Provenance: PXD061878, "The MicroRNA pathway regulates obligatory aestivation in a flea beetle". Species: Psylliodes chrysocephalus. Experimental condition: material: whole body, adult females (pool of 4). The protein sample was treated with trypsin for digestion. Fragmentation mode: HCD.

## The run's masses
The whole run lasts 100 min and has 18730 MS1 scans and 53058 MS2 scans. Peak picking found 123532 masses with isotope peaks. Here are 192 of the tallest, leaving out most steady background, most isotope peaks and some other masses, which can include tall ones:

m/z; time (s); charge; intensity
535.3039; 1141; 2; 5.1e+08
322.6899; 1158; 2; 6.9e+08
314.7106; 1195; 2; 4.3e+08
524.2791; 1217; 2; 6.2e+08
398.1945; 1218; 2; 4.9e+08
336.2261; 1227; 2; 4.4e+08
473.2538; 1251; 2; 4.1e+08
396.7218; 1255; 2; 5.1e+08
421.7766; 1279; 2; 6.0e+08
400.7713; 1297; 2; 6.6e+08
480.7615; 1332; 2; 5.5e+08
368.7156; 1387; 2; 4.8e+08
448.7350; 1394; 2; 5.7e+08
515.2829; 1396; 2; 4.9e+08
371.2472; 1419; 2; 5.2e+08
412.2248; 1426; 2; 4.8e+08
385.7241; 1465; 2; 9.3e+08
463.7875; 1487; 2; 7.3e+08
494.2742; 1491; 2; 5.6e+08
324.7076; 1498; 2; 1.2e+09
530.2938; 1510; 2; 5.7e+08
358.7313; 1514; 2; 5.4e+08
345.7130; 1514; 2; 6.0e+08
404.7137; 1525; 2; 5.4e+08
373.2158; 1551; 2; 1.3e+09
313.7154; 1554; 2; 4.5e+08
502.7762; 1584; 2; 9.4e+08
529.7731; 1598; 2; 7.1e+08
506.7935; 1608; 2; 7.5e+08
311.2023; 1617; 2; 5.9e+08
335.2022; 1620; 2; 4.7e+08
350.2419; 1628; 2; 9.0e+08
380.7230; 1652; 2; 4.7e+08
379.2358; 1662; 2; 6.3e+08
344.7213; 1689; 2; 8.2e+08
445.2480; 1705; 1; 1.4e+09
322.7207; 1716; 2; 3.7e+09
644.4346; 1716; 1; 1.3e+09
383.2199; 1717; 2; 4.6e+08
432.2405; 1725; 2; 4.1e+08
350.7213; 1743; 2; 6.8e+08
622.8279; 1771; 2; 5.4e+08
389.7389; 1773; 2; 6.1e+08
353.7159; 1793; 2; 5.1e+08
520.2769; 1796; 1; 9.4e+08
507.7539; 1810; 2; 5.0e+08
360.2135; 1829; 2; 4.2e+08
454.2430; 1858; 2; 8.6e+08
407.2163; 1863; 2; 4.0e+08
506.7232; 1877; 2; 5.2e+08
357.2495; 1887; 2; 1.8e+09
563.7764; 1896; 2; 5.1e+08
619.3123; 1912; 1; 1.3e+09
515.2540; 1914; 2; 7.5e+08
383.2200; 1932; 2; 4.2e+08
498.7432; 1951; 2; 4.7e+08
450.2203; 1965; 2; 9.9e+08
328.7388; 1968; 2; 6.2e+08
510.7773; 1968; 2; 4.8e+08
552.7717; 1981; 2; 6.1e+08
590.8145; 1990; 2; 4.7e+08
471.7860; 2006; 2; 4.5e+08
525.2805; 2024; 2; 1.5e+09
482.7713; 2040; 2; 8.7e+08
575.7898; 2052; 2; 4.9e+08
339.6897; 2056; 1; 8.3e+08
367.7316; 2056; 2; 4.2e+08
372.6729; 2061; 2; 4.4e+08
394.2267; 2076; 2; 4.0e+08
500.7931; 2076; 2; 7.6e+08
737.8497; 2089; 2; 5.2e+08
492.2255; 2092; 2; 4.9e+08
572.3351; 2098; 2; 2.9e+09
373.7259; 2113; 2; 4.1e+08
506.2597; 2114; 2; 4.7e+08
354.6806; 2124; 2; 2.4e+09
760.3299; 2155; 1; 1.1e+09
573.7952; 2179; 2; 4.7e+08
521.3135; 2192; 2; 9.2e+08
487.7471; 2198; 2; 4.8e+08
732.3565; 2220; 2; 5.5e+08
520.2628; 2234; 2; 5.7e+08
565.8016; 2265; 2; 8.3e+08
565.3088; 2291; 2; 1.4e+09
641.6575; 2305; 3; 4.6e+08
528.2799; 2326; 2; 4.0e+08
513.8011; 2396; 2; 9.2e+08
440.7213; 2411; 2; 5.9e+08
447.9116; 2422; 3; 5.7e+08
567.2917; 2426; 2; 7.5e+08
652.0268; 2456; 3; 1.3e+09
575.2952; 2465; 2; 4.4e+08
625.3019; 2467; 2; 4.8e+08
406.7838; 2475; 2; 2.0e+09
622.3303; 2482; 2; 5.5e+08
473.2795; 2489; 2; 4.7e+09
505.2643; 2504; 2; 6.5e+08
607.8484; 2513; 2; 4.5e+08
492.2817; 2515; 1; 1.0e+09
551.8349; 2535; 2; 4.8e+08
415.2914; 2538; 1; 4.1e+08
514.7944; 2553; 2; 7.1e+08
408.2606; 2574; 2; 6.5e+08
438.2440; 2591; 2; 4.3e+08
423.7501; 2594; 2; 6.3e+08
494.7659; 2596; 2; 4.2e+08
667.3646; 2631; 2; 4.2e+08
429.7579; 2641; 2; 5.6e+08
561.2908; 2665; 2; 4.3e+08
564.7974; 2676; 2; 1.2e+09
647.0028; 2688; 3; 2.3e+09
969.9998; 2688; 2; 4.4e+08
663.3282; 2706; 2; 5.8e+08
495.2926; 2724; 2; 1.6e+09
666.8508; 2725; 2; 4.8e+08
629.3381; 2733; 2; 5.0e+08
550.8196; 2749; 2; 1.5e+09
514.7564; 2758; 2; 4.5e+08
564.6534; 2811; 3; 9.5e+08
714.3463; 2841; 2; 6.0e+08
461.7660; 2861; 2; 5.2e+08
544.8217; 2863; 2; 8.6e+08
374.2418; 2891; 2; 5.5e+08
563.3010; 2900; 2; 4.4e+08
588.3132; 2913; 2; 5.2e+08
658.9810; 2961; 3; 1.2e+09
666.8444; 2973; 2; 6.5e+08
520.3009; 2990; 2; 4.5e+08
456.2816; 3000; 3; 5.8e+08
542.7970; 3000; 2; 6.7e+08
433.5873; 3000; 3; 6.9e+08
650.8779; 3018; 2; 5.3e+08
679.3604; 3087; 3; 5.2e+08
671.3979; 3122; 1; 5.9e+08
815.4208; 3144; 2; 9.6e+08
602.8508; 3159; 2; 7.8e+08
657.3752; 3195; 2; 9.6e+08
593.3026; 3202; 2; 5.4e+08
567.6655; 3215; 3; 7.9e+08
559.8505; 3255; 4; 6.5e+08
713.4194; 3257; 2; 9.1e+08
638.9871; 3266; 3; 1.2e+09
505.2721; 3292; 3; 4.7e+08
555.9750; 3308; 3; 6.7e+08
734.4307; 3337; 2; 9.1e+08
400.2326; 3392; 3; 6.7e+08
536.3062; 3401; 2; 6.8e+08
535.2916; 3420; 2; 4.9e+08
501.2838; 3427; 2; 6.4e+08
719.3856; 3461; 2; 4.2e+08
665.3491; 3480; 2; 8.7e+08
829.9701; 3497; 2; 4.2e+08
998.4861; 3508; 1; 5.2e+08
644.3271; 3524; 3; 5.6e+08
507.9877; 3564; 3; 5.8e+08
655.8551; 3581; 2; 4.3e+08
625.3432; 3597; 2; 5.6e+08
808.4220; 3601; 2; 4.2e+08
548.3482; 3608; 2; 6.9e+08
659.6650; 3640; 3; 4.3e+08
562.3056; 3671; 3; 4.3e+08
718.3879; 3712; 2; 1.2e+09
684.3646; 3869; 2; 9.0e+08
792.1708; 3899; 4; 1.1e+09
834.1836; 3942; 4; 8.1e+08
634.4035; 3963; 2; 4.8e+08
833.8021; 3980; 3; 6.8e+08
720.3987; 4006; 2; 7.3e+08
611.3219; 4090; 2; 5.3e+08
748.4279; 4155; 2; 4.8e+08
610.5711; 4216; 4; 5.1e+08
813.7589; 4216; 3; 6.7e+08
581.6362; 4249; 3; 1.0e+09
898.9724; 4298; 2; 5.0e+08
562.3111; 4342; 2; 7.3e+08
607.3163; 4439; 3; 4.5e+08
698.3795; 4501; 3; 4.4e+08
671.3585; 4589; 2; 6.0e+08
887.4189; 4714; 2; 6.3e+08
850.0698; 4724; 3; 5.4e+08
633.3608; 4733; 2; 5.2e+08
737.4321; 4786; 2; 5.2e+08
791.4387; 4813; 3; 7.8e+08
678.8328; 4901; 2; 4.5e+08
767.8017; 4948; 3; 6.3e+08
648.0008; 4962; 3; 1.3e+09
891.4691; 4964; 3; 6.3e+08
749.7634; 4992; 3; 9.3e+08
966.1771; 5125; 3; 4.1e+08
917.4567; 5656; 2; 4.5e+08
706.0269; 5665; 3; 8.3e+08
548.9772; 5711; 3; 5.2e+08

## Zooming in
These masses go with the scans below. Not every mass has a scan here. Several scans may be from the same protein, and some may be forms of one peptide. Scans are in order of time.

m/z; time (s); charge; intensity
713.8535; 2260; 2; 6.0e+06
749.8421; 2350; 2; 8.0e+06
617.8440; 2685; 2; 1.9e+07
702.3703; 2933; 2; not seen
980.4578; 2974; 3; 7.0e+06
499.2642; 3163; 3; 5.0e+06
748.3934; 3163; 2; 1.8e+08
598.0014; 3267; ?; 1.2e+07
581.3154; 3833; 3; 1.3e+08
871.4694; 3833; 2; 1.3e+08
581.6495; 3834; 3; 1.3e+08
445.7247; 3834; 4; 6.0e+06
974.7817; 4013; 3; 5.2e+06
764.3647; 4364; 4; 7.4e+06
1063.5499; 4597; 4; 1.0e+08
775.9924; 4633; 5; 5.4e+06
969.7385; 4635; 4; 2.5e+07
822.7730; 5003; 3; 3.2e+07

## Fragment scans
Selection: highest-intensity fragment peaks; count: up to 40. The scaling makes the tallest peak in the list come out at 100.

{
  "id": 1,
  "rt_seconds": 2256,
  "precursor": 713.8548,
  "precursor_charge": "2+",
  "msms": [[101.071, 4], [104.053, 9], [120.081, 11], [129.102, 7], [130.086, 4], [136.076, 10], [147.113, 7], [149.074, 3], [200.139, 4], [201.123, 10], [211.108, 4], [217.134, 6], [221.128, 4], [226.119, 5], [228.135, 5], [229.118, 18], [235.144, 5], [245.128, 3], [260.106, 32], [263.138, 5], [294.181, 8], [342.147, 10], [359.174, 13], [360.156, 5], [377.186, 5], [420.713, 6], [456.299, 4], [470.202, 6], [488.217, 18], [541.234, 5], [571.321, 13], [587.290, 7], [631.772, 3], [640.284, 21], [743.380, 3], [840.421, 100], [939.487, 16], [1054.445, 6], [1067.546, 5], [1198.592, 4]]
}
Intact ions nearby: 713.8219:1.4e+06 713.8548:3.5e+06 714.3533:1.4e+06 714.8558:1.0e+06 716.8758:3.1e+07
Proposed peptide: EVMQVPGDDRPIA (confident, 99%)
From: Fatty acid synthase (PSYICH_LOCUS15116, A0A9P0DBQ1)
Ion assignments: {"Q immonium": 101.07, "M immonium": 104.05, "int. QV-CO": 200.14, "a2+": 201.12, "b2-H2O+": 211.11, "int. QV": 228.14, "b2+": 229.12, "int. MQ": 260.11, "b3-H2O+": 342.15, "int. VMQ": 359.17, "b3+": 360.16, "y8++": 420.71, "y4+": 456.30, "b4-H2O+": 470.20, "b4+": 488.22, "int. PGDDR": 541.23, "y5+": 571.32, "b5+": 587.29, "y7+": 743.38, "y8+": 840.42, "y9+": 939.49, "y10+": 1067.55, "y11+": 1198.59}

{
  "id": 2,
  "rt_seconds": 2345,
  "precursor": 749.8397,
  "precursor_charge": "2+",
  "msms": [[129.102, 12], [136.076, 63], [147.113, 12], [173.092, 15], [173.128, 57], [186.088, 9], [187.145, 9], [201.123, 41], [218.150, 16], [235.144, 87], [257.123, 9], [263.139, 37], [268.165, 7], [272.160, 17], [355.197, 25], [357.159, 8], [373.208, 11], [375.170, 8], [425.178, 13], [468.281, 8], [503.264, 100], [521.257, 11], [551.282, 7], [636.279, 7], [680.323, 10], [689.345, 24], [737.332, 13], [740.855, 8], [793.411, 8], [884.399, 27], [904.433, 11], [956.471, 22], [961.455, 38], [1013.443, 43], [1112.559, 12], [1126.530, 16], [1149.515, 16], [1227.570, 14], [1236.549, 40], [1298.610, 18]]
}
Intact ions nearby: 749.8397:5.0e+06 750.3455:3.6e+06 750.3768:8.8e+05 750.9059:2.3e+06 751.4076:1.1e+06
Proposed peptide: VYSGMGSQWPGMAK (probable, 90%)
From: Fatty acid synthase (PSYICH_LOCUS15116, A0A9P0DBQ1)
Ion assignments: {"y1-H2O+": 129.10, "Y immonium": 136.08, "y1+": 147.11, "y2-NH3+": 201.12, "y2+": 218.15, "a2+": 235.14, "b2+": 263.14, "int. PGMA": 357.16, "y5+": 503.26, "y6+": 689.35, "y8+": 904.43, "y9+": 961.46, "y11+": 1149.52, "y12+": 1236.55}

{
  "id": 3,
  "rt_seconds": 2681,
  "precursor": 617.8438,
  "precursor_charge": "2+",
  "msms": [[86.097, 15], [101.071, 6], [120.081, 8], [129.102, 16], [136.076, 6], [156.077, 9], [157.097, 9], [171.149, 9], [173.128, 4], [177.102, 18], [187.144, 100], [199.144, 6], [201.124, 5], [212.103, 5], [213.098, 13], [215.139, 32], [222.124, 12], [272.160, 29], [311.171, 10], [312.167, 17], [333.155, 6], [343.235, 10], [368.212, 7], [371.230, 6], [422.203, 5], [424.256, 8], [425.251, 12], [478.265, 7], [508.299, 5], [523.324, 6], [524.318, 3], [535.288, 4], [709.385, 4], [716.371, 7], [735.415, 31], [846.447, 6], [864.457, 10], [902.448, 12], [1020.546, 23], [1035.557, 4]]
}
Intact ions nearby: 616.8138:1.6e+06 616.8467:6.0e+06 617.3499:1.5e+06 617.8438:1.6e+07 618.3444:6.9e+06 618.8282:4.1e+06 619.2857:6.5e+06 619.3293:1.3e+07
Proposed peptide: TLGVEPNVIVGH (confident, 99%)
From: Fatty acid synthase (PSYICH_LOCUS15116, A0A9P0DBQ1)
Ion assignments: {"L/I immonium": 86.10, "int. GV-CO": 129.10, "y1+": 156.08, "int. GV": 157.10, "a2+": 187.14, "int. PN": 212.10, "y2+": 213.10, "b2+": 215.14, "b3+": 272.16, "y6-NH3++": 311.17, "y3+": 312.17, "a4+": 343.24, "y7++": 368.21, "b4+": 371.23, "int. PNVI": 424.26, "y4+": 425.25, "int. PNVIV": 523.32, "y5+": 524.32, "y7+": 735.42, "y8-H2O+": 846.45, "y8+": 864.46, "y10+": 1020.55}

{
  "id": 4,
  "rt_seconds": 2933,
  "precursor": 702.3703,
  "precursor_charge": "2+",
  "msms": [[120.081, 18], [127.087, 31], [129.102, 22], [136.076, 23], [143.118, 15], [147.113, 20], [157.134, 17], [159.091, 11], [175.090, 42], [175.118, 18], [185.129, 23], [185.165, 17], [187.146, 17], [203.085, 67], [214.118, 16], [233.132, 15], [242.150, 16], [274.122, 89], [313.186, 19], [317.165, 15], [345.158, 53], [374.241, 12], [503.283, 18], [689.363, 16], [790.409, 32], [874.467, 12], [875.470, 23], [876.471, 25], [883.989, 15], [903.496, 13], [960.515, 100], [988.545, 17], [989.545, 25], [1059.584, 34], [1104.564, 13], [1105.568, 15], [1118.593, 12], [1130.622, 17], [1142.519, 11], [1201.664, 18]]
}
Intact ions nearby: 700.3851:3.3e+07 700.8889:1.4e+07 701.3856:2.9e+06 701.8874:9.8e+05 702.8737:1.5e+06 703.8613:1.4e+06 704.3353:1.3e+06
Proposed peptide: AMAAVGLTWEQVK (confident, 99%)
From: Fatty acid synthase (PSYICH_LOCUS15116, A0A9P0DBQ1)
Ion assignments: {"y1-H2O+": 129.10, "y1+": 147.11, "W immonium": 159.09, "a2+": 175.09, "b2+": 203.09, "int. AAV": 242.15, "b3+": 274.12, "a4+": 317.17, "b4+": 345.16, "y3+": 374.24, "y4+": 503.28, "y5+": 689.36, "y6+": 790.41, "y7+": 903.50, "y8+": 960.52, "y9+": 1059.58, "y10+": 1130.62, "y11+": 1201.66}

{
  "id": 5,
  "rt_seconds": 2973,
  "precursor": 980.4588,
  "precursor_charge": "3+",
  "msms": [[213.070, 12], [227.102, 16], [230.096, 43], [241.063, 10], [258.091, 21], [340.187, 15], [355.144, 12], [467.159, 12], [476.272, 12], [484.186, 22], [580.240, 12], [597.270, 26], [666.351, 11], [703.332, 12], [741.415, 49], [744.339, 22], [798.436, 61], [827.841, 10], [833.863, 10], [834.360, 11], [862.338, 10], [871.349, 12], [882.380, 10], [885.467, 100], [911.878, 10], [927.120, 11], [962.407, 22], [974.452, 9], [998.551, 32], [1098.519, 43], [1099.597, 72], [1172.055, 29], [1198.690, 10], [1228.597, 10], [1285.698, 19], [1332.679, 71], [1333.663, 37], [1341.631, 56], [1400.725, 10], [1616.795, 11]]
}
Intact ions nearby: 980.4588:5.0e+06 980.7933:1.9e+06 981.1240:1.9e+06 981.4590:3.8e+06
Proposed peptide: C(+57.02)PPEIFPAC(+57.02)HNSEDSVTISGPPASIEK (confident, 99%)
From: Fatty acid synthase (PSYICH_LOCUS15116, A0A9P0DBQ1)
Ion assignments: {"int. PE": 227.10, "a2+": 230.10, "b2+": 258.09, "int. PEI": 340.19, "b3+": 355.14, "y4+": 476.27, "b4+": 484.19, "b5+": 597.27, "y7+": 741.42, "b6+": 744.34, "y8+": 798.44, "b14++": 827.84, "b15-H2O++": 862.34, "b15++": 871.35, "y9+": 885.47, "b16-H2O++": 911.88, "b17-H2O++": 962.41, "prec-H2O+++": 974.45, "y10+": 998.55, "y21++": 1098.52, "y11+": 1099.60, "y22++": 1172.06, "y23++": 1228.60, "y13+": 1285.70, "y25++": 1341.63, "y14+": 1400.73, "y16+": 1616.80}

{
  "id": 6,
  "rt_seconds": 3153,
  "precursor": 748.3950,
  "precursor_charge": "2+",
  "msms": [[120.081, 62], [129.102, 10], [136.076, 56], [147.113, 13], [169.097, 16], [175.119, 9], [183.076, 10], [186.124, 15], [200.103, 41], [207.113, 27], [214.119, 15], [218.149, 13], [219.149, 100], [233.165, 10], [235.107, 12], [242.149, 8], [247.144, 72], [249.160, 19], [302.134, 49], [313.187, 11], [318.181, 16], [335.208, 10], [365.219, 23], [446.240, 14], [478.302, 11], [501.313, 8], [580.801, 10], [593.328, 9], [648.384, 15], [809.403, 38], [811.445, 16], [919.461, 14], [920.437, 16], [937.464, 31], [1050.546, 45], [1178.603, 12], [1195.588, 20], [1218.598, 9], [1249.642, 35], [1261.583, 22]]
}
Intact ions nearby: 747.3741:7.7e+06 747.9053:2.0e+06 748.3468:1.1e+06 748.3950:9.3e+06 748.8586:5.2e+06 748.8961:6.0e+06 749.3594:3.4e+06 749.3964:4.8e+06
Proposed peptide: FVAQLQSEDIFAK (confident, 99%)
From: Fatty acid synthase (PSYICH_LOCUS15116, A0A9P0DBQ1)
Ion assignments: {"F immonium": 120.08, "y1-H2O+": 129.10, "y1+": 147.11, "int. AQ": 200.10, "y2+": 218.15, "a2+": 219.15, "int. QL": 242.15, "b2+": 247.14, "int. AQL": 313.19, "b3+": 318.18, "y3+": 365.22, "b4+": 446.24, "y4+": 478.30, "y10-H2O++": 580.80, "y5+": 593.33, "y7+": 809.40, "y8-NH3+": 920.44, "y8+": 937.46, "y9+": 1050.55, "y10+": 1178.60, "y11+": 1249.64}
Likely interfering peptide: YAGDDYYFVINR [z=2] - y1+ 175.12, b2+ 235.11, y4+ 501.31, y5+ 648.38, y6+ 811.45, y10+ 1261.58

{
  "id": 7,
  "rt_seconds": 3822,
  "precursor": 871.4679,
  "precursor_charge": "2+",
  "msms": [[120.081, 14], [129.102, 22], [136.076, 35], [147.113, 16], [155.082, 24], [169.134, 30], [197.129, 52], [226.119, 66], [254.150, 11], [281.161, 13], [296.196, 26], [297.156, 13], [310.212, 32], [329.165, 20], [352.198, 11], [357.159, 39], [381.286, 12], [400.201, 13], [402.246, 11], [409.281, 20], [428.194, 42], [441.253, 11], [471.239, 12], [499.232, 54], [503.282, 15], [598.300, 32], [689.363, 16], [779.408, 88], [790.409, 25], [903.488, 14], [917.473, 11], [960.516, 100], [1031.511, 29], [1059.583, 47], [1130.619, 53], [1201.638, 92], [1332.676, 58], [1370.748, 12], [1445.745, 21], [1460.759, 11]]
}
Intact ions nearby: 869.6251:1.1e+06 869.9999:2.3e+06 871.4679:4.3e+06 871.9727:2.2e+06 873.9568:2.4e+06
Relative to scan 4, the neutral mass is about 338.20 Da heavier. Recurring here: scan 4's y1+, y4+, y5+, y6+, y7+, y8+, y9+ and y10+.
Proposed peptide: LAPGAMAAVGLTWEQVK (confident, 99%)
From: Fatty acid synthase (PSYICH_LOCUS15116, A0A9P0DBQ1)
Ion assignments: {"y1-H2O+": 129.10, "y1+": 147.11, "int. PG": 155.08, "int. APG": 226.12, "int. APGA": 297.16, "int. PGAM": 357.16, "int. PGAMA": 428.19, "int. PGAMAA": 499.23, "y4+": 503.28, "y5+": 689.36, "y15++": 779.41, "y6+": 790.41, "y7+": 903.49, "y8+": 960.52, "y9+": 1059.58, "y10+": 1130.62, "y14+": 1460.76}

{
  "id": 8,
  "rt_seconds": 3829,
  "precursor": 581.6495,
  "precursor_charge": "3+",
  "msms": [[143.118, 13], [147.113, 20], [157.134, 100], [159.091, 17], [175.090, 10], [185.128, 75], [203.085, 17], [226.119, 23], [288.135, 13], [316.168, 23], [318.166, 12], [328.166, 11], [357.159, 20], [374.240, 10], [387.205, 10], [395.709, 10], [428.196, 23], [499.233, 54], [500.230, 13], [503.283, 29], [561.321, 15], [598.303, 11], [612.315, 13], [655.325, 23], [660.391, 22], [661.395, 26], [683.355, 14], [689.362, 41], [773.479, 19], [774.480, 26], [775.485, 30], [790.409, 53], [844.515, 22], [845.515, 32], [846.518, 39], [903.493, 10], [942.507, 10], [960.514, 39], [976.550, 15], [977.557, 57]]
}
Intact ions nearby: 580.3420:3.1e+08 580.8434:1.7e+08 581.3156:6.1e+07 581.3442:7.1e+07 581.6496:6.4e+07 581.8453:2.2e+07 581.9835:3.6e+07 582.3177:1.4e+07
Proposed peptide: LAPGAMAAVGLTWEQVK with an M+1 precursor (confident, 99%)
From: Fatty acid synthase (PSYICH_LOCUS15116, A0A9P0DBQ1)
Ion assignments: {"y1+": 147.11, "a2+": 157.13, "W immonium": 159.09, "int. AM-CO": 175.09, "b2+": 185.13, "int. AM": 203.09, "int. APG": 226.12, "int. TW": 288.14, "int. PGAM": 357.16, "y3+": 374.24, "y6++": 395.71, "int. PGAMA": 428.20, "int. PGAMAA": 499.23, "y4+": 503.28, "b7+": 612.32, "b8+": 683.36, "y5+": 689.36, "y6+": 790.41, "y7+": 903.49, "y8-H2O+": 942.51, "y8+": 960.51}

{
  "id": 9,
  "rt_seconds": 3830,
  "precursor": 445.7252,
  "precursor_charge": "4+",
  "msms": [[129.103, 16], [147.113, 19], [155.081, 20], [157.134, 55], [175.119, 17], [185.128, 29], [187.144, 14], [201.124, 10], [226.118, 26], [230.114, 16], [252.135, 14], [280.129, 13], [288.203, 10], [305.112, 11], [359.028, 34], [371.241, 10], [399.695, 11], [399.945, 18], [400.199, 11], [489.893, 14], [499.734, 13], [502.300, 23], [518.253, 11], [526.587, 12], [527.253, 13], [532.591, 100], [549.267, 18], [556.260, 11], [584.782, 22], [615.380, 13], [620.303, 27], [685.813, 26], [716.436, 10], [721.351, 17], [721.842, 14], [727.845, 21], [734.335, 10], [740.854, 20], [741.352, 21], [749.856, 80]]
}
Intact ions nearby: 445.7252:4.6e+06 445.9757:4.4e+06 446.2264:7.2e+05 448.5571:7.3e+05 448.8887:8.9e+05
Proposed peptide: LAPGAMAAVGLTWEQVK with a calcium ion in place of two protons (+37.947 Da) (unlocalised) (probable, 90%)
From: Fatty acid synthase (PSYICH_LOCUS15116, A0A9P0DBQ1)
Ion assignments: {"y1-H2O+": 129.10, "y1+": 147.11, "int. PG": 155.08, "a2+": 157.13, "b2+": 185.13, "int. APG": 226.12, "y15++++": 399.70, "y15++++ isotope": 399.95, "y15++++ 2nd isotope": 400.20, "y8++": 499.73, "y9++": 549.27, "y10++": 584.78, "y11++": 620.30, "y13++": 721.35, "y14-H2O++": 740.85, "y14-NH3++": 741.35, "y14++": 749.86}

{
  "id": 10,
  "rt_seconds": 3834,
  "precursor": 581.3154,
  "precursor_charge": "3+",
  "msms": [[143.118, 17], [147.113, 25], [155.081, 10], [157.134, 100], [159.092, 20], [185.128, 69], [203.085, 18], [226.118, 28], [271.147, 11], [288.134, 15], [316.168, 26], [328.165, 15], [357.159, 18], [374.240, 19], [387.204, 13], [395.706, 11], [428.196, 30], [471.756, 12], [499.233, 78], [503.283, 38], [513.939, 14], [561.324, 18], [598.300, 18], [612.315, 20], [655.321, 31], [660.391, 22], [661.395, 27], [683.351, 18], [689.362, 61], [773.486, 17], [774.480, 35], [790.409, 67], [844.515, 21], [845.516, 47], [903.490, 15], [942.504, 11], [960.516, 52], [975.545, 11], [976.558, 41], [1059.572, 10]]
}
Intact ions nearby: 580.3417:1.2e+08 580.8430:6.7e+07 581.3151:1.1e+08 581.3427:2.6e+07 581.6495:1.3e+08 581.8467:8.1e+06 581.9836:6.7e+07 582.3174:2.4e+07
The same neutral mass as scan 7, at another charge and at about the same time. Recurring here: scan 7's y1+, y4+, y5+, y6+, y7+, y8+ and y9+.
Proposed peptide: LAPGAMAAVGLTWEQVK (confident, 99%)
From: Fatty acid synthase (PSYICH_LOCUS15116, A0A9P0DBQ1)
Ion assignments: {"y1+": 147.11, "int. PG": 155.08, "a2+": 157.13, "W immonium": 159.09, "b2+": 185.13, "int. AM": 203.09, "int. APG": 226.12, "int. TW": 288.13, "int. PGAM": 357.16, "y3+": 374.24, "y6++": 395.71, "int. PGAMA": 428.20, "y8-H2O++": 471.76, "int. PGAMAA": 499.23, "y4+": 503.28, "b7+": 612.32, "b8+": 683.35, "y5+": 689.36, "y6+": 790.41, "y7+": 903.49, "y8-H2O+": 942.50, "y8+": 960.52, "y9+": 1059.57}
Likely interfering peptide: ALMALVTEALK [z=2] - b3+ 316.17, b4+ 387.20, y5+ 561.32, y6+ 660.39, y8+ 844.52

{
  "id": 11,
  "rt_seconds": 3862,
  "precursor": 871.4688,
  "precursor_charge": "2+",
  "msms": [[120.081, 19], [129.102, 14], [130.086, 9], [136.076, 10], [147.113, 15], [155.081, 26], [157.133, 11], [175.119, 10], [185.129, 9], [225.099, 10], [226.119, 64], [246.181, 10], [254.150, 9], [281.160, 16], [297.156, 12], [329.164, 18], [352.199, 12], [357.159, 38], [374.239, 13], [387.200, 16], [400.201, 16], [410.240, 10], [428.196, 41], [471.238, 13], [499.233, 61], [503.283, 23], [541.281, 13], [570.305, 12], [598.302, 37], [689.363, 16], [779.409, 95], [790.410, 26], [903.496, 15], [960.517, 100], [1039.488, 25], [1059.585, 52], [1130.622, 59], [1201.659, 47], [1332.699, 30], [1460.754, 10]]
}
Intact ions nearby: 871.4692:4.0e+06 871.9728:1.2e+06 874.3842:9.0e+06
Same neutral mass as scan 10, in a different charge state and at about the same time. Recurring here: that scan's y1+, y3+, y4+, y5+, y6+, y7+, y8+ and y9+.
Proposed peptide: LAPGAMAAVGLTWEQVK (confident, 99%)
From: Fatty acid synthase (PSYICH_LOCUS15116, A0A9P0DBQ1)
Ion assignments: {"y1-H2O+": 129.10, "y1-NH3+": 130.09, "y1+": 147.11, "int. PG": 155.08, "a2+": 157.13, "b2+": 185.13, "int. APG": 226.12, "y2+": 246.18, "int. APGA": 297.16, "int. PGAM": 357.16, "y3+": 374.24, "b5+": 410.24, "int. PGAMA": 428.20, "int. PGAMAA": 499.23, "y4+": 503.28, "b6+": 541.28, "y5+": 689.36, "y15++": 779.41, "y6+": 790.41, "y7+": 903.50, "y8+": 960.52, "y9+": 1059.59, "y10+": 1130.62, "y11+": 1201.66, "y12+": 1332.70, "y14+": 1460.75}

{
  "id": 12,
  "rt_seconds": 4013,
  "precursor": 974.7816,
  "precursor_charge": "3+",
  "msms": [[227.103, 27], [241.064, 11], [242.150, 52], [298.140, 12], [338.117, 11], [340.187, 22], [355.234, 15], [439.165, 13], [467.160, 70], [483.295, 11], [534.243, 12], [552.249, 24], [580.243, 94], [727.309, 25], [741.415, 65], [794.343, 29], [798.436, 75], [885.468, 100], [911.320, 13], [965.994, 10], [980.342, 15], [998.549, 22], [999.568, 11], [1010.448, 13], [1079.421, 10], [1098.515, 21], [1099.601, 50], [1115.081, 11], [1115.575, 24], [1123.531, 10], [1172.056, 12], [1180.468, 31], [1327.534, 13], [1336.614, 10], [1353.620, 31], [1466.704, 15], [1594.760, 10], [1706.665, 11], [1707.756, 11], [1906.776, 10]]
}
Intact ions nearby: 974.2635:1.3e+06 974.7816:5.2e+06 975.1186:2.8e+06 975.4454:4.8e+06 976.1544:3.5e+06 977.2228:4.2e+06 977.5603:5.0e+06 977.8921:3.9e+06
Proposed peptide: C(+39.99)PPEIFPAC(+57.02)HNSEDSVTISGPPASIEK (possible, 40%)
From: Fatty acid synthase (PSYICH_LOCUS15116, A0A9P0DBQ1), if the peptide is right
Ion assignments: {"int. PE": 227.10, "b2+": 241.06, "b3+": 338.12, "int. PEI": 340.19, "a4+": 439.17, "b4+": 467.16, "a5+": 552.25, "b5+": 580.24, "b6+": 727.31, "y7+": 741.42, "y8+": 798.44, "y9+": 885.47, "y10+": 998.55, "y21++": 1098.52, "y11+": 1099.60, "y22++": 1172.06, "b15-H2O+": 1706.67, "b17-H2O+": 1906.78}

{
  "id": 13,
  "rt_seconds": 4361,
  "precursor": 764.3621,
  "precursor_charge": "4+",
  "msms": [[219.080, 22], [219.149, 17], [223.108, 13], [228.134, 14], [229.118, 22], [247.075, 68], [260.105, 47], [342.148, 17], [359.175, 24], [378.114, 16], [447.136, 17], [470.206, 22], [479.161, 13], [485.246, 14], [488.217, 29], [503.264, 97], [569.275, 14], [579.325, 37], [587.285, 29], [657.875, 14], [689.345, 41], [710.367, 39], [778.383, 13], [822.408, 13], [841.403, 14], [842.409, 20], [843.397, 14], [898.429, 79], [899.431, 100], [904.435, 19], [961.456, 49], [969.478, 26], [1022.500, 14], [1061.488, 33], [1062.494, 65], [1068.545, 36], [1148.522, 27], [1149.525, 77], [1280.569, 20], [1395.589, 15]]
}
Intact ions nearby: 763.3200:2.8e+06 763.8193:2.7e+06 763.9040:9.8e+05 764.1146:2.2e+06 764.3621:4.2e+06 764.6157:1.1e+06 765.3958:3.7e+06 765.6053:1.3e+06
Proposed peptide: EVMQVPGDDRPIAFVYSGMGSQWPGMAK with an M+1 precursor (probable, 90%)
From: Fatty acid synthase (PSYICH_LOCUS15116, A0A9P0DBQ1)
Ion assignments: {"b2+": 229.12, "int. GMA": 260.11, "b3-H2O+": 342.15, "int. VMQ": 359.18, "b4-H2O+": 470.21, "b4+": 488.22, "y5+": 503.26, "b5-H2O+": 569.28, "b5+": 587.29, "y6+": 689.35, "b14++": 778.38, "y8+": 904.44, "y9+": 961.46, "y21-NH3++": 1148.52, "y11+": 1149.53}

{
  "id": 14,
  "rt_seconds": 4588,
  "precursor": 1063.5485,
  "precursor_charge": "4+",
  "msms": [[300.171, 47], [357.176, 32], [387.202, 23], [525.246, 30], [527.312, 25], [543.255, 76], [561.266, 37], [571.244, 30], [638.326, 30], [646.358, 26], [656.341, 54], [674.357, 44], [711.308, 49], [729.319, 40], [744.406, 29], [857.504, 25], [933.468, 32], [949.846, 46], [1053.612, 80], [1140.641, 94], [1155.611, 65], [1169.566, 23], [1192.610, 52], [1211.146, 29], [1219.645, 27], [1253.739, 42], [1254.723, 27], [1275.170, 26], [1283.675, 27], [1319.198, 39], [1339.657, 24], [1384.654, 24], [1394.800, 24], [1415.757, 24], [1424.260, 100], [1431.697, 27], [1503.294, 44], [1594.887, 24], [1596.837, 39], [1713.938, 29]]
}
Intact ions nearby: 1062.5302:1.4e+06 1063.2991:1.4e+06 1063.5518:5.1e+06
Proposed peptide: WISSSIPESAWGTPLAQQSSAAYHVNNLLSPVLFHEALK with an M+2 precursor (probable, 90%)
From: Fatty acid synthase (PSYICH_LOCUS15116, A0A9P0DBQ1)
Ion assignments: {"b2+": 300.17, "b3+": 387.20, "y9++": 527.31, "b5-H2O+": 543.26, "b5+": 561.27, "a6+": 646.36, "b6-H2O+": 656.34, "b6+": 674.36, "y6+": 744.41, "y26+++": 949.85, "y9+": 1053.61, "y10+": 1140.64, "y21++": 1155.61, "y33+++": 1192.61, "y22-NH3++": 1211.15, "y22++": 1219.65, "y11+": 1253.74, "y23-NH3++": 1275.17, "y23++": 1283.68, "y24++": 1319.20, "b13-H2O+": 1384.65, "y26-NH3++": 1415.76, "y26++": 1424.26, "y28++": 1503.29, "y14+": 1594.89}

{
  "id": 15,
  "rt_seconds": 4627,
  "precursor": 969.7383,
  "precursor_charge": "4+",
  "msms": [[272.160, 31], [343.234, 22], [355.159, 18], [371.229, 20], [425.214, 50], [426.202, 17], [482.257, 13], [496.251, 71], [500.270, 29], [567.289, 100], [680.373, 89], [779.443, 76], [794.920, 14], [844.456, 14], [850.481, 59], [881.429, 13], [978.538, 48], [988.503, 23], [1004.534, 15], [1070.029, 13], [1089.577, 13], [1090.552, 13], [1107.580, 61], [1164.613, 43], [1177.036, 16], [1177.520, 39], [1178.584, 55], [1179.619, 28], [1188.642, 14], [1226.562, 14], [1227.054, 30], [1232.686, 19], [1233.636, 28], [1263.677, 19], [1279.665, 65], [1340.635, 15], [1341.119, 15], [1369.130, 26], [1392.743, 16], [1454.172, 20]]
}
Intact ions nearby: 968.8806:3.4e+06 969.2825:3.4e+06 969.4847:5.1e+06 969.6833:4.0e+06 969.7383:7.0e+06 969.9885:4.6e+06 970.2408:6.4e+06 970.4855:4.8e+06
Proposed peptide: TLGVEPNVIVGHSVGEVGC(+57.02)AYADGTLTAEQAVLAAYSR with an M+1 precursor (probable, 90%)
From: Fatty acid synthase (PSYICH_LOCUS15116, A0A9P0DBQ1)
Ion assignments: {"b3+": 272.16, "a4+": 343.23, "b4+": 371.23, "y3+": 425.21, "b5-H2O+": 482.26, "y4+": 496.25, "b5+": 500.27, "y5+": 567.29, "y6+": 680.37, "y7+": 779.44, "b16++": 794.92, "b17++": 844.46, "y8+": 850.48, "y9+": 978.54, "b20++": 988.50, "b21++": 1070.03, "y10-H2O+": 1089.58, "y10-NH3+": 1090.55, "y10+": 1107.58, "y12+": 1279.67, "y13+": 1392.74}

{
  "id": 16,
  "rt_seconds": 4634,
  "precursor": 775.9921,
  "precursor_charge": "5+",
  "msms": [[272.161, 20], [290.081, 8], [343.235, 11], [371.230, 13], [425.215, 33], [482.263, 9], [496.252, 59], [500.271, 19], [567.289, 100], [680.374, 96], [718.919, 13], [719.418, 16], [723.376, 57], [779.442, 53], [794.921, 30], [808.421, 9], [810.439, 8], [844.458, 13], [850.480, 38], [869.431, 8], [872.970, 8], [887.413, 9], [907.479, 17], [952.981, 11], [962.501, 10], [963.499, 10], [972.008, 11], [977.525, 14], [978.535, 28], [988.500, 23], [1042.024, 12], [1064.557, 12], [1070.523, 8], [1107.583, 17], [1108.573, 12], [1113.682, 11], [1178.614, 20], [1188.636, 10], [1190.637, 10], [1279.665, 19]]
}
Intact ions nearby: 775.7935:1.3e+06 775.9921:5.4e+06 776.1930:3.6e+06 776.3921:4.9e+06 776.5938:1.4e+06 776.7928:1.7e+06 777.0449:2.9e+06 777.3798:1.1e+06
Proposed peptide: TLGVEPNVIVGHSVGEVGC(+57.02)AYADGTLTAEQAVLAAYSR with an M+1 precursor (confident, 99%)
From: Fatty acid synthase (PSYICH_LOCUS15116, A0A9P0DBQ1)
Ion assignments: {"b3+": 272.16, "a4+": 343.24, "b4+": 371.23, "y3+": 425.22, "b5-H2O+": 482.26, "y4+": 496.25, "b5+": 500.27, "y5+": 567.29, "y6+": 680.37, "y7+": 779.44, "b16++": 794.92, "b8+": 810.44, "b17++": 844.46, "y8+": 850.48, "b18++": 872.97, "b19++": 952.98, "y9+": 978.54, "b20++": 988.50, "y10+": 1107.58, "y11+": 1178.61, "y12+": 1279.67}

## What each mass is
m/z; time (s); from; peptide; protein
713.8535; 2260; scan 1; EVMQVPGDDRPIA; Fatty acid synthase (A0A9P0DBQ1)
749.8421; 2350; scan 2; VYSGMGSQWPGMAK; Fatty acid synthase (A0A9P0DBQ1)
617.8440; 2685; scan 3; TLGVEPNVIVGH; Fatty acid synthase (A0A9P0DBQ1)
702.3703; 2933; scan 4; AMAAVGLTWEQVK; Fatty acid synthase (A0A9P0DBQ1)
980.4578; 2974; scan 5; C(+57.02)PPEIFPAC(+57.02)HNSEDSVTISGPPASIEK; Fatty acid synthase (A0A9P0DBQ1)
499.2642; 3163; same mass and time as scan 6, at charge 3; FVAQLQSEDIFAK; Fatty acid synthase (A0A9P0DBQ1)
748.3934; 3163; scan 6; FVAQLQSEDIFAK; Fatty acid synthase (A0A9P0DBQ1)
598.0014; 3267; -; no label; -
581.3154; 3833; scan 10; LAPGAMAAVGLTWEQVK; Fatty acid synthase (A0A9P0DBQ1)
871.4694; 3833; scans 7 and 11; LAPGAMAAVGLTWEQVK; Fatty acid synthase (A0A9P0DBQ1)
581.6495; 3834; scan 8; LAPGAMAAVGLTWEQVK with an M+1 precursor; Fatty acid synthase (A0A9P0DBQ1)
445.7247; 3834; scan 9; LAPGAMAAVGLTWEQVK + a calcium ion in place of two protons (+37.947 Da) (site open); Fatty acid synthase (A0A9P0DBQ1)
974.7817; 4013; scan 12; C(+39.99)PPEIFPAC(+57.02)HNSEDSVTISGPPASIEK (only a guess); Fatty acid synthase (A0A9P0DBQ1), if the peptide is right
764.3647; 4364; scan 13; EVMQVPGDDRPIAFVYSGMGSQWPGMAK with an M+1 precursor; Fatty acid synthase (A0A9P0DBQ1)
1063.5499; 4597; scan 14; WISSSIPESAWGTPLAQQSSAAYHVNNLLSPVLFHEALK with an M+2 precursor; Fatty acid synthase (A0A9P0DBQ1)
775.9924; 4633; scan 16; TLGVEPNVIVGHSVGEVGC(+57.02)AYADGTLTAEQAVLAAYSR with an M+1 precursor; Fatty acid synthase (A0A9P0DBQ1)
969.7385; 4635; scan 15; TLGVEPNVIVGHSVGEVGC(+57.02)AYADGTLTAEQAVLAAYSR with an M+1 precursor; Fatty acid synthase (A0A9P0DBQ1)
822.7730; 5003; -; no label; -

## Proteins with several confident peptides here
- Scans 1, 2, 3, 4, 5, 6, 7, 8, 9, 10, 11, 13, 14, 15 and 16: 10 peptides of Fatty acid synthase (PSYICH_LOCUS15116, A0A9P0DBQ1). These scans cover residues 495-522, 583-620, 629-645, 648-687 and 726-764 of its 2380 residues. Scan 12 may belong here too.